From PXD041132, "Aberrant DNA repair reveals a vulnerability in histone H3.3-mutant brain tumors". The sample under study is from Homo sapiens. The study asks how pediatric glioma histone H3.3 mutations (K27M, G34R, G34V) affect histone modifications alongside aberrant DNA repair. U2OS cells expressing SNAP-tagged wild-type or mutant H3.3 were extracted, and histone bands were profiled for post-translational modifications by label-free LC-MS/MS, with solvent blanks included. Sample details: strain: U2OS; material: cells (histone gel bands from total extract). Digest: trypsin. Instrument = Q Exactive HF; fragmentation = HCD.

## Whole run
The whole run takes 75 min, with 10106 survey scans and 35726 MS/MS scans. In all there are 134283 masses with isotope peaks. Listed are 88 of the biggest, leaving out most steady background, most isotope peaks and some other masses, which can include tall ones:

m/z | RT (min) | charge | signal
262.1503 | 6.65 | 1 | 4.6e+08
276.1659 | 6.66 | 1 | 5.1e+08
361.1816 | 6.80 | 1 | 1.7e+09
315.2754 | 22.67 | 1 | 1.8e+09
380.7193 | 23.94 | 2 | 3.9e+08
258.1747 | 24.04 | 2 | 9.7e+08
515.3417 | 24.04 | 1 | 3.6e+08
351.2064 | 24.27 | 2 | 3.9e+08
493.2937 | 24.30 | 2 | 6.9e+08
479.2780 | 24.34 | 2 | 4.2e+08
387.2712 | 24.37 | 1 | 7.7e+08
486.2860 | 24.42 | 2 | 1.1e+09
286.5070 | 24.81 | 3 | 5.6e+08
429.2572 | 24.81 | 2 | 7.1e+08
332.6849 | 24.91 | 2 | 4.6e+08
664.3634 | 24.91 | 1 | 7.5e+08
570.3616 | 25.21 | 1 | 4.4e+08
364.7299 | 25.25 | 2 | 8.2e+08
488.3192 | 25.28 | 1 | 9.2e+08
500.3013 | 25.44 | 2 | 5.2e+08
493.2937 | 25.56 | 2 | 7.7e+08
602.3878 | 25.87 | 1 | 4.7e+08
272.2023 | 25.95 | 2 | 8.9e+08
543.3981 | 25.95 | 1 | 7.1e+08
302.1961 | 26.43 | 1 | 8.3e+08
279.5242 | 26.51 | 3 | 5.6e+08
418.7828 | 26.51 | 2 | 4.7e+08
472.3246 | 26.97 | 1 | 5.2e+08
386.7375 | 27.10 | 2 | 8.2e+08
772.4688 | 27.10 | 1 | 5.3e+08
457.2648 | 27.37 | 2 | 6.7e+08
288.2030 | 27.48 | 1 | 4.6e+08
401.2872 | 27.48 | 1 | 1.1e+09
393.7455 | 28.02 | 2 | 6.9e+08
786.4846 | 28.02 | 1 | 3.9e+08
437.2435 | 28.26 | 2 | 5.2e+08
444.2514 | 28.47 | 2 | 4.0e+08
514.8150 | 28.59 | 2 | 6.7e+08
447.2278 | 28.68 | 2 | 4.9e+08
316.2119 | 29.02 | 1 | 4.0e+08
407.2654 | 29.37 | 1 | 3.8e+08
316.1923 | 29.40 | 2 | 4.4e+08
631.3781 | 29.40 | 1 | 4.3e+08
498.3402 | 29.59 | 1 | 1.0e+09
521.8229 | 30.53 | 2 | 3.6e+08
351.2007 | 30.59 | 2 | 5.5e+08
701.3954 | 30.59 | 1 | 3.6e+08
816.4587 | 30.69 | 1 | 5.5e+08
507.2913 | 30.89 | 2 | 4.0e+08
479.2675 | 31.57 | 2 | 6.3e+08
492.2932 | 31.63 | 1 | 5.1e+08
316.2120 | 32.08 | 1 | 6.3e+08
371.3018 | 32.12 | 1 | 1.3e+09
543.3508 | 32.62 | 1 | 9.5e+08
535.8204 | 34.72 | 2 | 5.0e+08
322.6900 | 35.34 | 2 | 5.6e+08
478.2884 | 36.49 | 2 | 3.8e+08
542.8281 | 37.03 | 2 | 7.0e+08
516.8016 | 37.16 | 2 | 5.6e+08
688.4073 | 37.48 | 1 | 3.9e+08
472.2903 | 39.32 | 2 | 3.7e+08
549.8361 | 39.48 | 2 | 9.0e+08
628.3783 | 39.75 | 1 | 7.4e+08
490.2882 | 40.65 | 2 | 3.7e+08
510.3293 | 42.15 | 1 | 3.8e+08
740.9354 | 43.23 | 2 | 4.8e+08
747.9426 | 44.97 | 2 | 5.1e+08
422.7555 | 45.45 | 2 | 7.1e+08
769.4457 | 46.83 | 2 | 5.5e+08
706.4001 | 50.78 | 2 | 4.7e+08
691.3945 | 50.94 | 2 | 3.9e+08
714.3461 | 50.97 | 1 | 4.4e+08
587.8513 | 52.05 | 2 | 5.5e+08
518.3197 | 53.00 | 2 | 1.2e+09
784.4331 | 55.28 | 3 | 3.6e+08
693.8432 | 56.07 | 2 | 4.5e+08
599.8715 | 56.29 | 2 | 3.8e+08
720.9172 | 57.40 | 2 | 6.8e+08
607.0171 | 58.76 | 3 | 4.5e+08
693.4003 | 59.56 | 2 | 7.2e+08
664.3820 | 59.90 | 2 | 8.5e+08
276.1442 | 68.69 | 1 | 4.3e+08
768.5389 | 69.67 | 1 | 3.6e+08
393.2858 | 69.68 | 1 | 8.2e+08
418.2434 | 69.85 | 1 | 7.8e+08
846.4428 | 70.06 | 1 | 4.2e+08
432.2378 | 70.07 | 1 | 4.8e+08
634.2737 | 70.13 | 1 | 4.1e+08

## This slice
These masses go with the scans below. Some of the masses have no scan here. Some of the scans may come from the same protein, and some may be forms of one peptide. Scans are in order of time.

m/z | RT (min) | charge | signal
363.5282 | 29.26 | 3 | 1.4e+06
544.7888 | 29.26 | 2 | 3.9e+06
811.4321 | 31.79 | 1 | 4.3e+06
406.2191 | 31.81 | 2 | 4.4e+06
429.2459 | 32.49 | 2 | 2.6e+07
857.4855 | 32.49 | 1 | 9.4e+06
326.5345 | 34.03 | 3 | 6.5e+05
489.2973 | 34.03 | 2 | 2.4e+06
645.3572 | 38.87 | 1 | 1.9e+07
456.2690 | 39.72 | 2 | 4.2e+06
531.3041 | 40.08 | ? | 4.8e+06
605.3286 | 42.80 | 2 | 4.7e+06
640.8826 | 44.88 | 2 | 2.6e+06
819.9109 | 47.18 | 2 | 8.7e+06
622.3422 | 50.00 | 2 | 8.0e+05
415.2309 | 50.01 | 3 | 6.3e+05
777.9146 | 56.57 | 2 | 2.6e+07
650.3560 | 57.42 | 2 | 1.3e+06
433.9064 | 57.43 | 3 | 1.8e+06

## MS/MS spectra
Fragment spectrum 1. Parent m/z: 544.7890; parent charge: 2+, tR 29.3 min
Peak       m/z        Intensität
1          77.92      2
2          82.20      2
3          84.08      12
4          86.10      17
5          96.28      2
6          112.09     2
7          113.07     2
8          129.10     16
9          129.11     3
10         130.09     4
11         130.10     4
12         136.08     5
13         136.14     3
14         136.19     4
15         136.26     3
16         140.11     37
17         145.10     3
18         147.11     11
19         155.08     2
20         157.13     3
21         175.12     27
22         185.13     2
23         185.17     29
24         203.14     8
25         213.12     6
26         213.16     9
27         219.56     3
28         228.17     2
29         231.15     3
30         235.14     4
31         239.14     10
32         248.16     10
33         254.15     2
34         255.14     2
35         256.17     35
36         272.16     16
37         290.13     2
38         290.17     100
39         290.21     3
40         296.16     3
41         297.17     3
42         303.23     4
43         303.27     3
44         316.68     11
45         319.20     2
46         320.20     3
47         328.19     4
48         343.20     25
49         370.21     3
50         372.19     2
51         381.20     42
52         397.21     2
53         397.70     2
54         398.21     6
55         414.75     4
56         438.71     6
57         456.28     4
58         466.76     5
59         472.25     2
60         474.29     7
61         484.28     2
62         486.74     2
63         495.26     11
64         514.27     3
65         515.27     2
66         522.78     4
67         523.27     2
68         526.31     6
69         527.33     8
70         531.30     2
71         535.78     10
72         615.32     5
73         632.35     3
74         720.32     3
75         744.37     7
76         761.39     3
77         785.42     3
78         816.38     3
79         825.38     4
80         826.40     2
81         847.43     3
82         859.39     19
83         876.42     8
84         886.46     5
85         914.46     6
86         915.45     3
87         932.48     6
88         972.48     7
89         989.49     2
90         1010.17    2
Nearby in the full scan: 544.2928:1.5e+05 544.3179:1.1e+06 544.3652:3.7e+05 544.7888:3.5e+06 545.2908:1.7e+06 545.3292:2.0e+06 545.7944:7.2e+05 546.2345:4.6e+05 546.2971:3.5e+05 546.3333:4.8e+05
Sequence: VLDETARER (99%)
Interpreted peaks: 175.12: y1; 531.30: y4; 632.35: y5; 316.68: y5++; 761.39: y6; 381.20: y6++; 876.42: y7; 438.71: y7++; 989.49: y8; 495.26: y8++; 213.16: b2; 328.19: b3; 785.42: b7; 914.46: b8; 514.27: y4-NH3; 615.32: y5-NH3; 744.37: y6-NH3; 372.19: y6-H2O++; 859.39: y7-NH3; 972.48: y8-NH3; 486.74: y8-NH3++; 185.17: a2; 886.46: a8; 535.78: prec-H2O++; 86.10: immonium L/I; 112.09: immonium R-NH3; 129.11: immonium R

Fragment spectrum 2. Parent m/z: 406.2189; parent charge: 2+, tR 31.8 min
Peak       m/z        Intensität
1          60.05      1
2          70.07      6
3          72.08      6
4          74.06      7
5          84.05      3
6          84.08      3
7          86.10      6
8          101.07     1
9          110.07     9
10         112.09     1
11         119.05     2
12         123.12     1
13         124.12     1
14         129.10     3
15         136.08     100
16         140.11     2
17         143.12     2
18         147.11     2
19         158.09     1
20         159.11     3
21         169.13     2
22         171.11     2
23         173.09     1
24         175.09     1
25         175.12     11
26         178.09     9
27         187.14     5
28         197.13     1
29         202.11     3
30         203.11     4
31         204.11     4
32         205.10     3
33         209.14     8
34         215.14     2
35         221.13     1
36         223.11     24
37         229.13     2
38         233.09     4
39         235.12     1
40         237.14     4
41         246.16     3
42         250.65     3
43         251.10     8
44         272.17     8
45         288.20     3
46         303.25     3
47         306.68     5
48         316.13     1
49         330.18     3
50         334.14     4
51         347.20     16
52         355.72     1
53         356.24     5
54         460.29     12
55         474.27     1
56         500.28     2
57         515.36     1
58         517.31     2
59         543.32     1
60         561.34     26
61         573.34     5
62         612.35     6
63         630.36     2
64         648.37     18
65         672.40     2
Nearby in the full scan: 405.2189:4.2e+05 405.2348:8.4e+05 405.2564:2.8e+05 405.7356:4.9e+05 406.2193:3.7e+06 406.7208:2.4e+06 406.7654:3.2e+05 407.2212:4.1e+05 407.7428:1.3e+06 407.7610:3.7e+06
Sequence: YSTLTAR (99%)
Interpreted peaks: 175.12: y1; 246.16: y2; 347.20: y3; 460.29: y4; 561.34: y5; 648.37: y6; 251.10: b2; 158.09: y1-NH3; 229.13: y2-NH3; 330.18: y3-NH3; 543.32: y5-H2O; 272.17: y5-H2O++; 630.36: y6-H2O; 233.09: b2-H2O; 334.14: b3-H2O; 223.11: a2; 173.09: internal TA; 187.14: internal TL-CO; 197.13: internal TL-H2O; 215.14: internal TL; 60.05: immonium S; 74.06: immonium T; 86.10: immonium L/I; 112.09: immonium R-NH3; 136.08: immonium Y

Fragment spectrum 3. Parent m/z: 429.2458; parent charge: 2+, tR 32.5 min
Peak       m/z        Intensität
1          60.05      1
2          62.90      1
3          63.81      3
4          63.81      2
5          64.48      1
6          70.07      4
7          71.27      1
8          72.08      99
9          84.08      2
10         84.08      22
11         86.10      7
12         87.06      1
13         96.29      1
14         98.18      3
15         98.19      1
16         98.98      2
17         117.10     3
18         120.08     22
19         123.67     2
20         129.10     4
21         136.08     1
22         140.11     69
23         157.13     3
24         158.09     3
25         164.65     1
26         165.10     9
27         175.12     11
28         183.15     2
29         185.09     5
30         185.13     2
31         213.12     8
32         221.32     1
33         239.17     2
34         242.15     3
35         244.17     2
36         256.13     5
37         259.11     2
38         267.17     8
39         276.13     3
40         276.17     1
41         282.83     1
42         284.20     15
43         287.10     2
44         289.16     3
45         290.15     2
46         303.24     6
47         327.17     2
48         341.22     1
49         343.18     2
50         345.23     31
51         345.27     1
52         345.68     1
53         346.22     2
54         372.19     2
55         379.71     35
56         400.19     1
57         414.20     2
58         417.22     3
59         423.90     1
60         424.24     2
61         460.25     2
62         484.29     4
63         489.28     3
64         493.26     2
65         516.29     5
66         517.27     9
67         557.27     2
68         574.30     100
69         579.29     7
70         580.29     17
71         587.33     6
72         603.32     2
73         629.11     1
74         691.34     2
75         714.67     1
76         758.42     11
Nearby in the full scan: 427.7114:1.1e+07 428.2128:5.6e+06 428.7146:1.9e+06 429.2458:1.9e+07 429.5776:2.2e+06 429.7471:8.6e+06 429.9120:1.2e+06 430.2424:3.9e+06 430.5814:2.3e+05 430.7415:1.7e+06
Sequence: VK(+56.03)GGDGIR (90%)
Interpreted peaks: 175.12: y1; 345.23: y3; 460.25: y4; 517.27: y5; 574.30: y6; 758.42: y7; 379.71: y7++; 284.20: b2; 341.22: b3; 158.09: y1-NH3; 557.27: y6-NH3; 267.17: b2-NH3; 242.15: internal K(+56.03)G; 287.10: internal GGDG; 414.20: internal K(+56.03)GGD; 72.08: immonium V; 86.10: immonium L/I

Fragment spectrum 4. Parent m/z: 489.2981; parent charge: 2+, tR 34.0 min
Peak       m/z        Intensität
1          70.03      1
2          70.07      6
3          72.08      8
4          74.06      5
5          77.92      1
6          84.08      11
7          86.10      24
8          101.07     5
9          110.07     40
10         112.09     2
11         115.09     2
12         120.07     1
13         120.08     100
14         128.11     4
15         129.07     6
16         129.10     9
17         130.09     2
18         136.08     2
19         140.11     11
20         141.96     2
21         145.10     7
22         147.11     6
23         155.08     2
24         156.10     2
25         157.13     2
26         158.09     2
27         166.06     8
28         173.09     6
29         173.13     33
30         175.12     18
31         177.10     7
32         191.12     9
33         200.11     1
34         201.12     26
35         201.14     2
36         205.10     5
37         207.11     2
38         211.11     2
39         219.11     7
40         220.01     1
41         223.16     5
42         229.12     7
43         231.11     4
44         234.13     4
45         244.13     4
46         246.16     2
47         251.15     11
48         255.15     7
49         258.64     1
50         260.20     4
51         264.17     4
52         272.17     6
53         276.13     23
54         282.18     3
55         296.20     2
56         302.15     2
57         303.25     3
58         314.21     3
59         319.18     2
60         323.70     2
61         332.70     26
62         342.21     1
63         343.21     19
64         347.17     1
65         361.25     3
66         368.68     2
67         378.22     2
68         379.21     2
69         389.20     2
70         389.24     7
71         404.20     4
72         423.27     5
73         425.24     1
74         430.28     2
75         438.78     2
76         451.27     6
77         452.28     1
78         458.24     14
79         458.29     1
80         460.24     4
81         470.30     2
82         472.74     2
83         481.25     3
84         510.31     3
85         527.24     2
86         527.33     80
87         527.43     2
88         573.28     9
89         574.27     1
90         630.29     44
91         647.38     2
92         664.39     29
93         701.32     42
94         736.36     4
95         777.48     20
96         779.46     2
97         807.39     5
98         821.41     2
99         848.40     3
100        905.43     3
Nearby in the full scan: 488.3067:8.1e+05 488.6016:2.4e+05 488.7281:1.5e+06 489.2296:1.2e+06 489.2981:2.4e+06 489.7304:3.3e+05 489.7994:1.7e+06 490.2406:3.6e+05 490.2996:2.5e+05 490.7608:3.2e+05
Sequence: TVIHPK(+56.03)AR (90%)
Interpreted peaks: 175.12: y1; 246.16: y2; 430.28: y3; 527.33: y4; 264.17: y4++; 664.39: y5; 332.70: y5++; 777.48: y6; 389.24: y6++; 438.78: y7++; 201.12: b2; 314.21: b3; 451.27: b4; 158.09: y1-NH3; 510.31: y4-NH3; 296.20: b3-H2O; 74.06: a1; 173.13: a2; 423.27: a4; 223.16: internal IH-CO; 251.15: internal IH; 282.18: internal PK(+56.03); 70.07: immonium P; 72.08: immonium V; 86.10: immonium L/I; 110.07: immonium H; 112.09: immonium R-NH3

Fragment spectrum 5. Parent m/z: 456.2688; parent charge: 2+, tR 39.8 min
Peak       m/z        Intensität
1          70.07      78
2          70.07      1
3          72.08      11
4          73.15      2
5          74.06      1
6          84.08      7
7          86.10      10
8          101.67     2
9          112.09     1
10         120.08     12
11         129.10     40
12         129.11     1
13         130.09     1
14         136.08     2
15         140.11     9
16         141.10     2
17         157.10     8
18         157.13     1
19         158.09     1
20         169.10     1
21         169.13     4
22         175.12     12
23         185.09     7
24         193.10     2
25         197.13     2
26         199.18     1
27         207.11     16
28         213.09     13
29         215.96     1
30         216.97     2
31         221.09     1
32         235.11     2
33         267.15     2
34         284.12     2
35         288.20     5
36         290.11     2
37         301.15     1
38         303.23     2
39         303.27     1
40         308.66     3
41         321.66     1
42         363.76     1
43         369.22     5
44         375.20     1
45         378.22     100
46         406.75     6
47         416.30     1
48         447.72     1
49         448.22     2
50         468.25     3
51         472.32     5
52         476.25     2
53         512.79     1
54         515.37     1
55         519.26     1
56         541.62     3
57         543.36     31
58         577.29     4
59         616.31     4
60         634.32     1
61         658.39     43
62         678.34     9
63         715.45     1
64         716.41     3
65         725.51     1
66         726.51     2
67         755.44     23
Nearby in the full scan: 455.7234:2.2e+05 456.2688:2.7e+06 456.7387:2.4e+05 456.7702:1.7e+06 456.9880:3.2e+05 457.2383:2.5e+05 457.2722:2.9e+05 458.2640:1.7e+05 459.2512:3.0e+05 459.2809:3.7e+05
Sequence: GVPDAK(+56.03)IR (90%)
Interpreted peaks: 175.12: y1; 288.20: y2; 472.32: y3; 543.36: y4; 658.39: y5; 755.44: y6; 378.22: y6++; 157.10: b2; 369.22: b7++; 158.09: y1-NH3; 129.10: a2; 169.13: internal VP-CO; 185.09: internal PD-CO; 197.13: internal VP; 213.09: internal PD; 284.12: internal PDA; 468.25: internal PDAK(+56.03); 70.07: immonium P; 72.08: immonium V; 86.10: immonium L/I; 112.09: immonium R-NH3; 129.11: immonium R

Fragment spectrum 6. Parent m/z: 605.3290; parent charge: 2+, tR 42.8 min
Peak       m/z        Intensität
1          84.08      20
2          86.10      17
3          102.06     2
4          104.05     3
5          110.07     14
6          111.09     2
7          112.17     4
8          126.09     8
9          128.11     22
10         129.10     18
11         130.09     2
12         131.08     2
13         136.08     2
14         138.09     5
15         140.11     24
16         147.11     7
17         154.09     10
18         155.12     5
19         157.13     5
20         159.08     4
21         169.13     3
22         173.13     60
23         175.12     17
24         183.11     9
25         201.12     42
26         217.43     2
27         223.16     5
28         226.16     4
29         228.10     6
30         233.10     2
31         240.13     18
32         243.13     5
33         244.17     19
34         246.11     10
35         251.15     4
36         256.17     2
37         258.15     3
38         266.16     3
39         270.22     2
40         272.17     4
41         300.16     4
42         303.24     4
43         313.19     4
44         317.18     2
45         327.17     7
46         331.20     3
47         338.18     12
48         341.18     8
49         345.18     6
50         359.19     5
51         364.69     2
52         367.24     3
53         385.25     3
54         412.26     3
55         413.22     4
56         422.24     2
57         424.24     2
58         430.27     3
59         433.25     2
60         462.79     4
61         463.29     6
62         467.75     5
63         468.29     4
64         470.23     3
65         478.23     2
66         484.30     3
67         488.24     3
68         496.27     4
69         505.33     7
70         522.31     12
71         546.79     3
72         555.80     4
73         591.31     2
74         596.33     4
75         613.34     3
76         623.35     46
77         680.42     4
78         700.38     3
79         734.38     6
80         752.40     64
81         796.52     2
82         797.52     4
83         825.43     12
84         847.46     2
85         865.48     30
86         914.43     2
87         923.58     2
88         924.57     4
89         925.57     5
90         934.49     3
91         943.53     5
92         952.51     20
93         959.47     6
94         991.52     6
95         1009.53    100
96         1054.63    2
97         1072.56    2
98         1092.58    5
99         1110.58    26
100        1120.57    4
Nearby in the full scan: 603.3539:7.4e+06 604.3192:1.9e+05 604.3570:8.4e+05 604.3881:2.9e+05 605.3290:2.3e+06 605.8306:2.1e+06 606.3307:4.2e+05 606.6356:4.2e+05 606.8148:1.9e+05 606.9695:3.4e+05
Sequence: VTGSLETK(+56.03)YR (90%)
Interpreted peaks: 175.12: y1; 338.18: y2; 522.31: y3; 623.35: y4; 752.40: y5; 865.48: y6; 433.25: y6++; 952.51: y7; 1009.53: y8; 1110.58: y9; 555.80: y9++; 201.12: b2; 258.15: b3; 345.18: b4; 734.38: y5-H2O; 847.46: y6-H2O; 424.24: y6-H2O++; 467.75: y7-H2O++; 991.52: y8-H2O; 1092.58: y9-H2O; 546.79: y9-H2O++; 183.11: b2-H2O; 240.13: b3-H2O; 327.17: b4-H2O; 173.13: a2; 317.18: a4; 596.33: prec-H2O++; 131.08: internal TG-CO; 159.08: internal TG; 228.10: internal TGS-H2O; 243.13: internal LE; 246.11: internal TGS; 359.19: internal TGSL; 86.10: immonium L/I; 102.06: immonium E; 136.08: immonium Y

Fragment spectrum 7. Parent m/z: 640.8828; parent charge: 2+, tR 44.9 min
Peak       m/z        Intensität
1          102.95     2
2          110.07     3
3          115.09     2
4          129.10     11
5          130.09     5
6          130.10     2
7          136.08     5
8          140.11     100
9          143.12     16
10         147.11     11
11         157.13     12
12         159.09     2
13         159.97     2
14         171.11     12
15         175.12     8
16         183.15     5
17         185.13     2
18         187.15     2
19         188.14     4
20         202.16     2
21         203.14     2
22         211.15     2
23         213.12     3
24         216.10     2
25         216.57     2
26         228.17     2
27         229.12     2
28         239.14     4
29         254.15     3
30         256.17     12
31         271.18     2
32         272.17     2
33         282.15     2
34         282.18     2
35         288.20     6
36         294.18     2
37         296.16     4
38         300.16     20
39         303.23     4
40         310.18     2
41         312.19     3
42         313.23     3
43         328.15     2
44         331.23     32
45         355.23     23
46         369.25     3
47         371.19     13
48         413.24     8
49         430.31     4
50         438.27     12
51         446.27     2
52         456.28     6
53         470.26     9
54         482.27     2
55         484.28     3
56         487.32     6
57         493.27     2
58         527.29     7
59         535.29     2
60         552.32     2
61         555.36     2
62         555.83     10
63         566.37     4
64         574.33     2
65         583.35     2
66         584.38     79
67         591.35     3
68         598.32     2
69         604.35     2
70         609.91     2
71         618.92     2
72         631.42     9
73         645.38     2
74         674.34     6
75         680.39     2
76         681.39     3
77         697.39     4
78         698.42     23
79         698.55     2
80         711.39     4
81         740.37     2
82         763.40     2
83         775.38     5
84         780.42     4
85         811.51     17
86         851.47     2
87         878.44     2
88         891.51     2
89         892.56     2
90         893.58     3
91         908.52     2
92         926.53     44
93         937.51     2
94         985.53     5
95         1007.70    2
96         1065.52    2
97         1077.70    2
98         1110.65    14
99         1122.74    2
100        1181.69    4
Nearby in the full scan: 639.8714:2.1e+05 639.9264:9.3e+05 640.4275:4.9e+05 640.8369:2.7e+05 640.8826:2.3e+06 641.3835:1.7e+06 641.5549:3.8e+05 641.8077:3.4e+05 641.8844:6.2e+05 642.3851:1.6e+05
Sequence: VAK(+56.03)DLNPGVK(+56.03)K (90%)
Interpreted peaks: 147.11: y1; 331.23: y2; 430.31: y3; 487.32: y4; 584.38: y5; 698.42: y6; 811.51: y7; 926.53: y8; 1110.65: y9; 555.83: y9++; 1181.69: y10; 591.35: y10++; 171.11: b2; 355.23: b3; 470.26: b4; 583.35: b5; 697.39: b6; 129.10: y1-H2O; 130.09: y1-NH3; 313.23: y2-H2O; 681.39: y6-NH3; 908.52: y8-H2O; 143.12: a2; 228.17: internal AK(+56.03)-CO; 229.12: internal DL; 254.15: internal PGV; 256.17: internal AK(+56.03); 300.16: internal K(+56.03)D; 371.19: internal AK(+56.03)D; 413.24: internal K(+56.03)DL; 438.27: internal PGVK(+56.03); 484.28: internal AK(+56.03)DL; 527.29: internal K(+56.03)DLN

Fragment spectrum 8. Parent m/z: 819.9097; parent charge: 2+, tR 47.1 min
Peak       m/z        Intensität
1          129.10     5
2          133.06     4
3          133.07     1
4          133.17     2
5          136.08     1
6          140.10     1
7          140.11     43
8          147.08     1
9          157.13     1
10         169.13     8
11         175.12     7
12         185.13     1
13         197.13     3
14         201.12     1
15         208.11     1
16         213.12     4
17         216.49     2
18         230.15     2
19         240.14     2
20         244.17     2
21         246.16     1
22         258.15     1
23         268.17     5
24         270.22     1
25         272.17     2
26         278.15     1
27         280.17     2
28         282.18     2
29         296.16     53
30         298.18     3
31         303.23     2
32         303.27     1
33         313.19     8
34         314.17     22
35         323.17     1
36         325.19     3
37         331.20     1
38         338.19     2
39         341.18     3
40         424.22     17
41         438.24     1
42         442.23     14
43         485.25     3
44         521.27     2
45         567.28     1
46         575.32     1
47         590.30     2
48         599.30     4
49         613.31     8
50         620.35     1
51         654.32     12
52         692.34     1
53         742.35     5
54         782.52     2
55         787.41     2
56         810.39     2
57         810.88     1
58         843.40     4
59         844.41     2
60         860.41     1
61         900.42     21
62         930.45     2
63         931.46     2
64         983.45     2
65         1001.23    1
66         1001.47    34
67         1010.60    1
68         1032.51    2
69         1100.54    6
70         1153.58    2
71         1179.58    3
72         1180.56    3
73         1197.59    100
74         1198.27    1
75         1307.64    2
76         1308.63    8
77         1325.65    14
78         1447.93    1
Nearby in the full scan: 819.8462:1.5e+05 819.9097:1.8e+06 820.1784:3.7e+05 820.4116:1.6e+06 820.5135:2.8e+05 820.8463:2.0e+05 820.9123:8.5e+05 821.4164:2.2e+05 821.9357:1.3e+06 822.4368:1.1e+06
Sequence: EK(+56.03)QPVTGTEGAFYR (90%)
Interpreted peaks: 175.12: y1; 338.19: y2; 485.25: y3; 613.31: y5; 742.35: y6; 843.40: y7; 900.42: y8; 1001.47: y9; 1100.54: y10; 1197.59: y11; 599.30: y11++; 1325.65: y12; 314.17: b2; 442.23: b3; 983.45: y9-H2O; 1179.58: y11-H2O; 1180.56: y11-NH3; 590.30: y11-H2O++; 1307.64: y12-H2O; 1308.63: y12-NH3; 654.32: y12-H2O++; 296.16: b2-H2O; 424.22: b3-H2O; 521.27: b4-H2O; 620.35: b5-H2O; 169.13: internal PV-CO; 197.13: internal PV; 201.12: internal VT; 240.14: internal VTG-H2O; 258.15: internal VTG; 280.17: internal PVT-H2O; 298.18: internal PVT; 313.19: internal K(+56.03)Q; 325.19: internal QPV; 136.08: immonium Y

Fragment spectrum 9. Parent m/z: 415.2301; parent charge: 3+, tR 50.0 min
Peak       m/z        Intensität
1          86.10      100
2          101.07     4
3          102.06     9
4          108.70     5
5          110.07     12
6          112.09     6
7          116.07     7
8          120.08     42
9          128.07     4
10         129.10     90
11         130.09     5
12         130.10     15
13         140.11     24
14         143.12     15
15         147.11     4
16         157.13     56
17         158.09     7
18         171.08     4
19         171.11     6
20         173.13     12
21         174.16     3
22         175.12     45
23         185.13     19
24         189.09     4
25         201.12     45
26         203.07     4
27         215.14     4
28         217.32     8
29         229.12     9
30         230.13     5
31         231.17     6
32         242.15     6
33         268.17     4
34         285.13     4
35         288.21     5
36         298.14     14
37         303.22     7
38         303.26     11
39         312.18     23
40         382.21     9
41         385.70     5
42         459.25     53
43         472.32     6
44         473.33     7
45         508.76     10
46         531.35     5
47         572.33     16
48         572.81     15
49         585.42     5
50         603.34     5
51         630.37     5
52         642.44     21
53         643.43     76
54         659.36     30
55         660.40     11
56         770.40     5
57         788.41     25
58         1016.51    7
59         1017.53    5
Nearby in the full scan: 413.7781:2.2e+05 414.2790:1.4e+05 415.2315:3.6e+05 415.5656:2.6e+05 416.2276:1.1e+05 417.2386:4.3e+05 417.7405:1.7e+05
Sequence: VKDLESLFHR (99%)
Interpreted peaks: 175.12: y1; 312.18: y2; 459.25: y3; 230.13: y3++; 572.33: y4; 659.36: y5; 788.41: y6; 1016.51: y8; 508.76: y8++; 572.81: y9++; 382.21: y9+++; 158.09: y1-NH3; 770.40: y6-H2O; 385.70: y6-H2O++; 173.13: internal SL-CO; 201.12: internal SL; 229.12: internal DL; 285.13: internal FH; 86.10: immonium L/I; 102.06: immonium E; 110.07: immonium H; 112.09: immonium R-NH3; 120.08: immonium F

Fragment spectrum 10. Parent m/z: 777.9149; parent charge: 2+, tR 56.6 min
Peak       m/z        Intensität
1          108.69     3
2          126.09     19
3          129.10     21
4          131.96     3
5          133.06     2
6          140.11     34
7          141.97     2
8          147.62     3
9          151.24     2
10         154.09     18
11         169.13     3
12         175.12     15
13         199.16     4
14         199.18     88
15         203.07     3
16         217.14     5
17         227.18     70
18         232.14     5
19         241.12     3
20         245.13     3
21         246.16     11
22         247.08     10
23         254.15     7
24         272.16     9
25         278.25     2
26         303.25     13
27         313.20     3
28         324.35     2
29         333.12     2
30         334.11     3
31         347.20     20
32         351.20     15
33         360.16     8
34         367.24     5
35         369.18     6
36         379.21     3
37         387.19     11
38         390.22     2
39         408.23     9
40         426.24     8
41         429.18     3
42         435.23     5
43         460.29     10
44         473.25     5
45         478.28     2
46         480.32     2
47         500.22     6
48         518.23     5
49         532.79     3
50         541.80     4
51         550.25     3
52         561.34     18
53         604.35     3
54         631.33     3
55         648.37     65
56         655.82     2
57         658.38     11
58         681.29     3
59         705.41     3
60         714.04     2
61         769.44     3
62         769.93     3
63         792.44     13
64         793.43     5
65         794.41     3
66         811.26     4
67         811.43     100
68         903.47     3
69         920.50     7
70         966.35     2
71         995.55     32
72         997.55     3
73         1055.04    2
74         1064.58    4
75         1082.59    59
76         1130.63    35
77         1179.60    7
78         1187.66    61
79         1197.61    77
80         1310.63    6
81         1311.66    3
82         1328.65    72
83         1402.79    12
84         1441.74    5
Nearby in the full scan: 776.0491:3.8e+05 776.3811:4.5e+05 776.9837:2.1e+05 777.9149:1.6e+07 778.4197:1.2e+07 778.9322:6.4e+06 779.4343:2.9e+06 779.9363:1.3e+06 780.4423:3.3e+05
Compared with scan 2, the neutral mass is about 743.39 Da heavier. Shared peaks include scan 2's y1, y2, y3, y4, y5 and y6.
Sequence: LLMDSK(+56.03)YSTLTAR (90%)
Interpreted peaks: 175.12: y1; 246.16: y2; 347.20: y3; 460.29: y4; 561.34: y5; 648.37: y6; 811.43: y7; 995.55: y8; 1082.59: y9; 541.80: y9++; 1197.61: y10; 1328.65: y11; 1441.74: y12; 227.18: b2; 473.25: b4; 794.41: y7-NH3; 1064.58: y9-H2O; 532.79: y9-H2O++; 1179.60: y10-H2O; 1310.63: y11-H2O; 655.82: y11-H2O++; 199.18: a2; 203.07: internal DS; 217.14: internal LM-CO; 245.13: internal LM; 247.08: internal MD; 254.15: internal SK(+56.03)-H2O; 272.16: internal SK(+56.03); 334.11: internal MDS; 360.16: internal LMD; 369.18: internal DSK(+56.03)-H2O; 387.19: internal DSK(+56.03); 435.23: internal SK(+56.03)Y; 518.23: internal MDSK(+56.03); 550.25: internal DSK(+56.03)Y

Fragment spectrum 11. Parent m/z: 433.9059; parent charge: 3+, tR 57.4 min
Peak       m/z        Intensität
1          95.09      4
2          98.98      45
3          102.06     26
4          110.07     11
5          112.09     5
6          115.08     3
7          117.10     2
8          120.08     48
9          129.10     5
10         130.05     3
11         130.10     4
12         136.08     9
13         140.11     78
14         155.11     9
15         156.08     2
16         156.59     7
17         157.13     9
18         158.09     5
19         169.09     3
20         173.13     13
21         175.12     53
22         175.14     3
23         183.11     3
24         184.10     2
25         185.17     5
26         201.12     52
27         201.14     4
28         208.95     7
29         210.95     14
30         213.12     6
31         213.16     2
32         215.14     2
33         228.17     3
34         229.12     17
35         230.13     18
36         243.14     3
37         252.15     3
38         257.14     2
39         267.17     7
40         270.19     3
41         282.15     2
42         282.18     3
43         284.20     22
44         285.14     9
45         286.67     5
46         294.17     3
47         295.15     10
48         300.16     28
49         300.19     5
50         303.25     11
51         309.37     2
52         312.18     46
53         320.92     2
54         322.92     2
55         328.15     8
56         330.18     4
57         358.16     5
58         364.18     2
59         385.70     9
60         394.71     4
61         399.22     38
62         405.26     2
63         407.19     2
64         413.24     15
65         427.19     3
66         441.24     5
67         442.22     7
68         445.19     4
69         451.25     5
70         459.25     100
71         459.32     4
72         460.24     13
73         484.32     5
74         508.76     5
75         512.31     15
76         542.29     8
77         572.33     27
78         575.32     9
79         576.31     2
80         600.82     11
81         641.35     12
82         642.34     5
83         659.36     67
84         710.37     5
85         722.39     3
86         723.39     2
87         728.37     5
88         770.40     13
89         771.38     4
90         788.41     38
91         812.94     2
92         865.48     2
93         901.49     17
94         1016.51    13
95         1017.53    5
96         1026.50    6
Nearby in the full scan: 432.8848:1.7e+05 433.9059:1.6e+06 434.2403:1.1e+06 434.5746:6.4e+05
Compared with scan 9, the neutral mass is about 56.03 Da heavier. Recurring here: that scan's y2, y3, y3++, y4, y5, y6, y8 and y8++. Moved by the same mass, divided by the ion's charge: that scan's y9++ to 600.82.
Sequence: VK(+56.03)DLESLFHR (90%)
Interpreted peaks: 175.12: y1; 312.18: y2; 156.59: y2++; 459.25: y3; 230.13: y3++; 572.33: y4; 286.67: y4++; 659.36: y5; 330.18: y5++; 788.41: y6; 394.71: y6++; 901.49: y7; 451.25: y7++; 1016.51: y8; 508.76: y8++; 600.82: y9++; 284.20: b2; 399.22: b3; 512.31: b4; 641.35: b5; 158.09: y1-NH3; 294.17: y2-H2O; 295.15: y2-NH3; 441.24: y3-H2O; 442.22: y3-NH3; 642.34: y5-NH3; 770.40: y6-H2O; 771.38: y6-NH3; 385.70: y6-H2O++; 267.17: b2-NH3; 710.37: b6-H2O; 484.32: a4; 173.13: internal SL-CO; 183.11: internal SL-H2O; 201.12: internal SL; 215.14: internal LE-CO; 229.12: internal DL; 243.14: internal LE; 257.14: internal FH-CO; 285.14: internal FH; 300.16: internal K(+56.03)D; 358.16: internal DLE; 413.24: internal K(+56.03)DL; 445.19: internal DLES; 542.29: internal K(+56.03)DLE; 102.06: immonium E; 110.07: immonium H; 112.09: immonium R-NH3; 120.08: immonium F

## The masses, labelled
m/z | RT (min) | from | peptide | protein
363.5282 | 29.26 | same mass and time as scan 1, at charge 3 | VLDETARER | LMNB2
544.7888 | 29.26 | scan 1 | VLDETARER | LMNB2
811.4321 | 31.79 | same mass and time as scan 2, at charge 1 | YSTLTAR | LMCD1
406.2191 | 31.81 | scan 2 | YSTLTAR | LMCD1
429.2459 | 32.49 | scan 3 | VK(+56.03)GGDGIR | LMCD1
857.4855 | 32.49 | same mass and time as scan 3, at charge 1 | VK(+56.03)GGDGIR | LMCD1
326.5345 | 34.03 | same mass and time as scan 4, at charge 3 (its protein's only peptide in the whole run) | TVIHPK(+56.03)AR | DCTN6 (rests on one peptide)
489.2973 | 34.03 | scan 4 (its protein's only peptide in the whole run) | TVIHPK(+56.03)AR | DCTN6 (rests on one peptide)
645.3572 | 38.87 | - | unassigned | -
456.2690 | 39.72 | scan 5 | GVPDAK(+56.03)IR | RPL10L (or a close relative)
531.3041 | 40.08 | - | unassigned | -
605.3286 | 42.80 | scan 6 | VTGSLETK(+56.03)YR | VDAC1
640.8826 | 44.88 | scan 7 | VAK(+56.03)DLNPGVK(+56.03)K | LMCD1
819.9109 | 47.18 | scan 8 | EK(+56.03)QPVTGTEGAFYR | LMCD1
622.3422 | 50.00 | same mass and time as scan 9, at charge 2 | VKDLESLFHR | LMNB2
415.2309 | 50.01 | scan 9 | VKDLESLFHR | LMNB2
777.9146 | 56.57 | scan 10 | LLMDSK(+56.03)YSTLTAR | LMCD1
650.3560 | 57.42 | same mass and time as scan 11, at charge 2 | VK(+56.03)DLESLFHR | LMNB2
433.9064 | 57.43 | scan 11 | VK(+56.03)DLESLFHR | LMNB2

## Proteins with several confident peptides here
- Scans 1, 9 and 11: 2 peptides of Lamin-B2 (LMNB2, Q03252). These scans cover residues 106-114 and 149-158 of its 620 residues.
- Scans 2, 3, 7, 8 and 10: 5 peptides of LIM and cysteine-rich domains protein 1 (LMCD1, Q9NZU5). These scans cover residues 4-14, 72-92 and 140-153 of its 365 residues.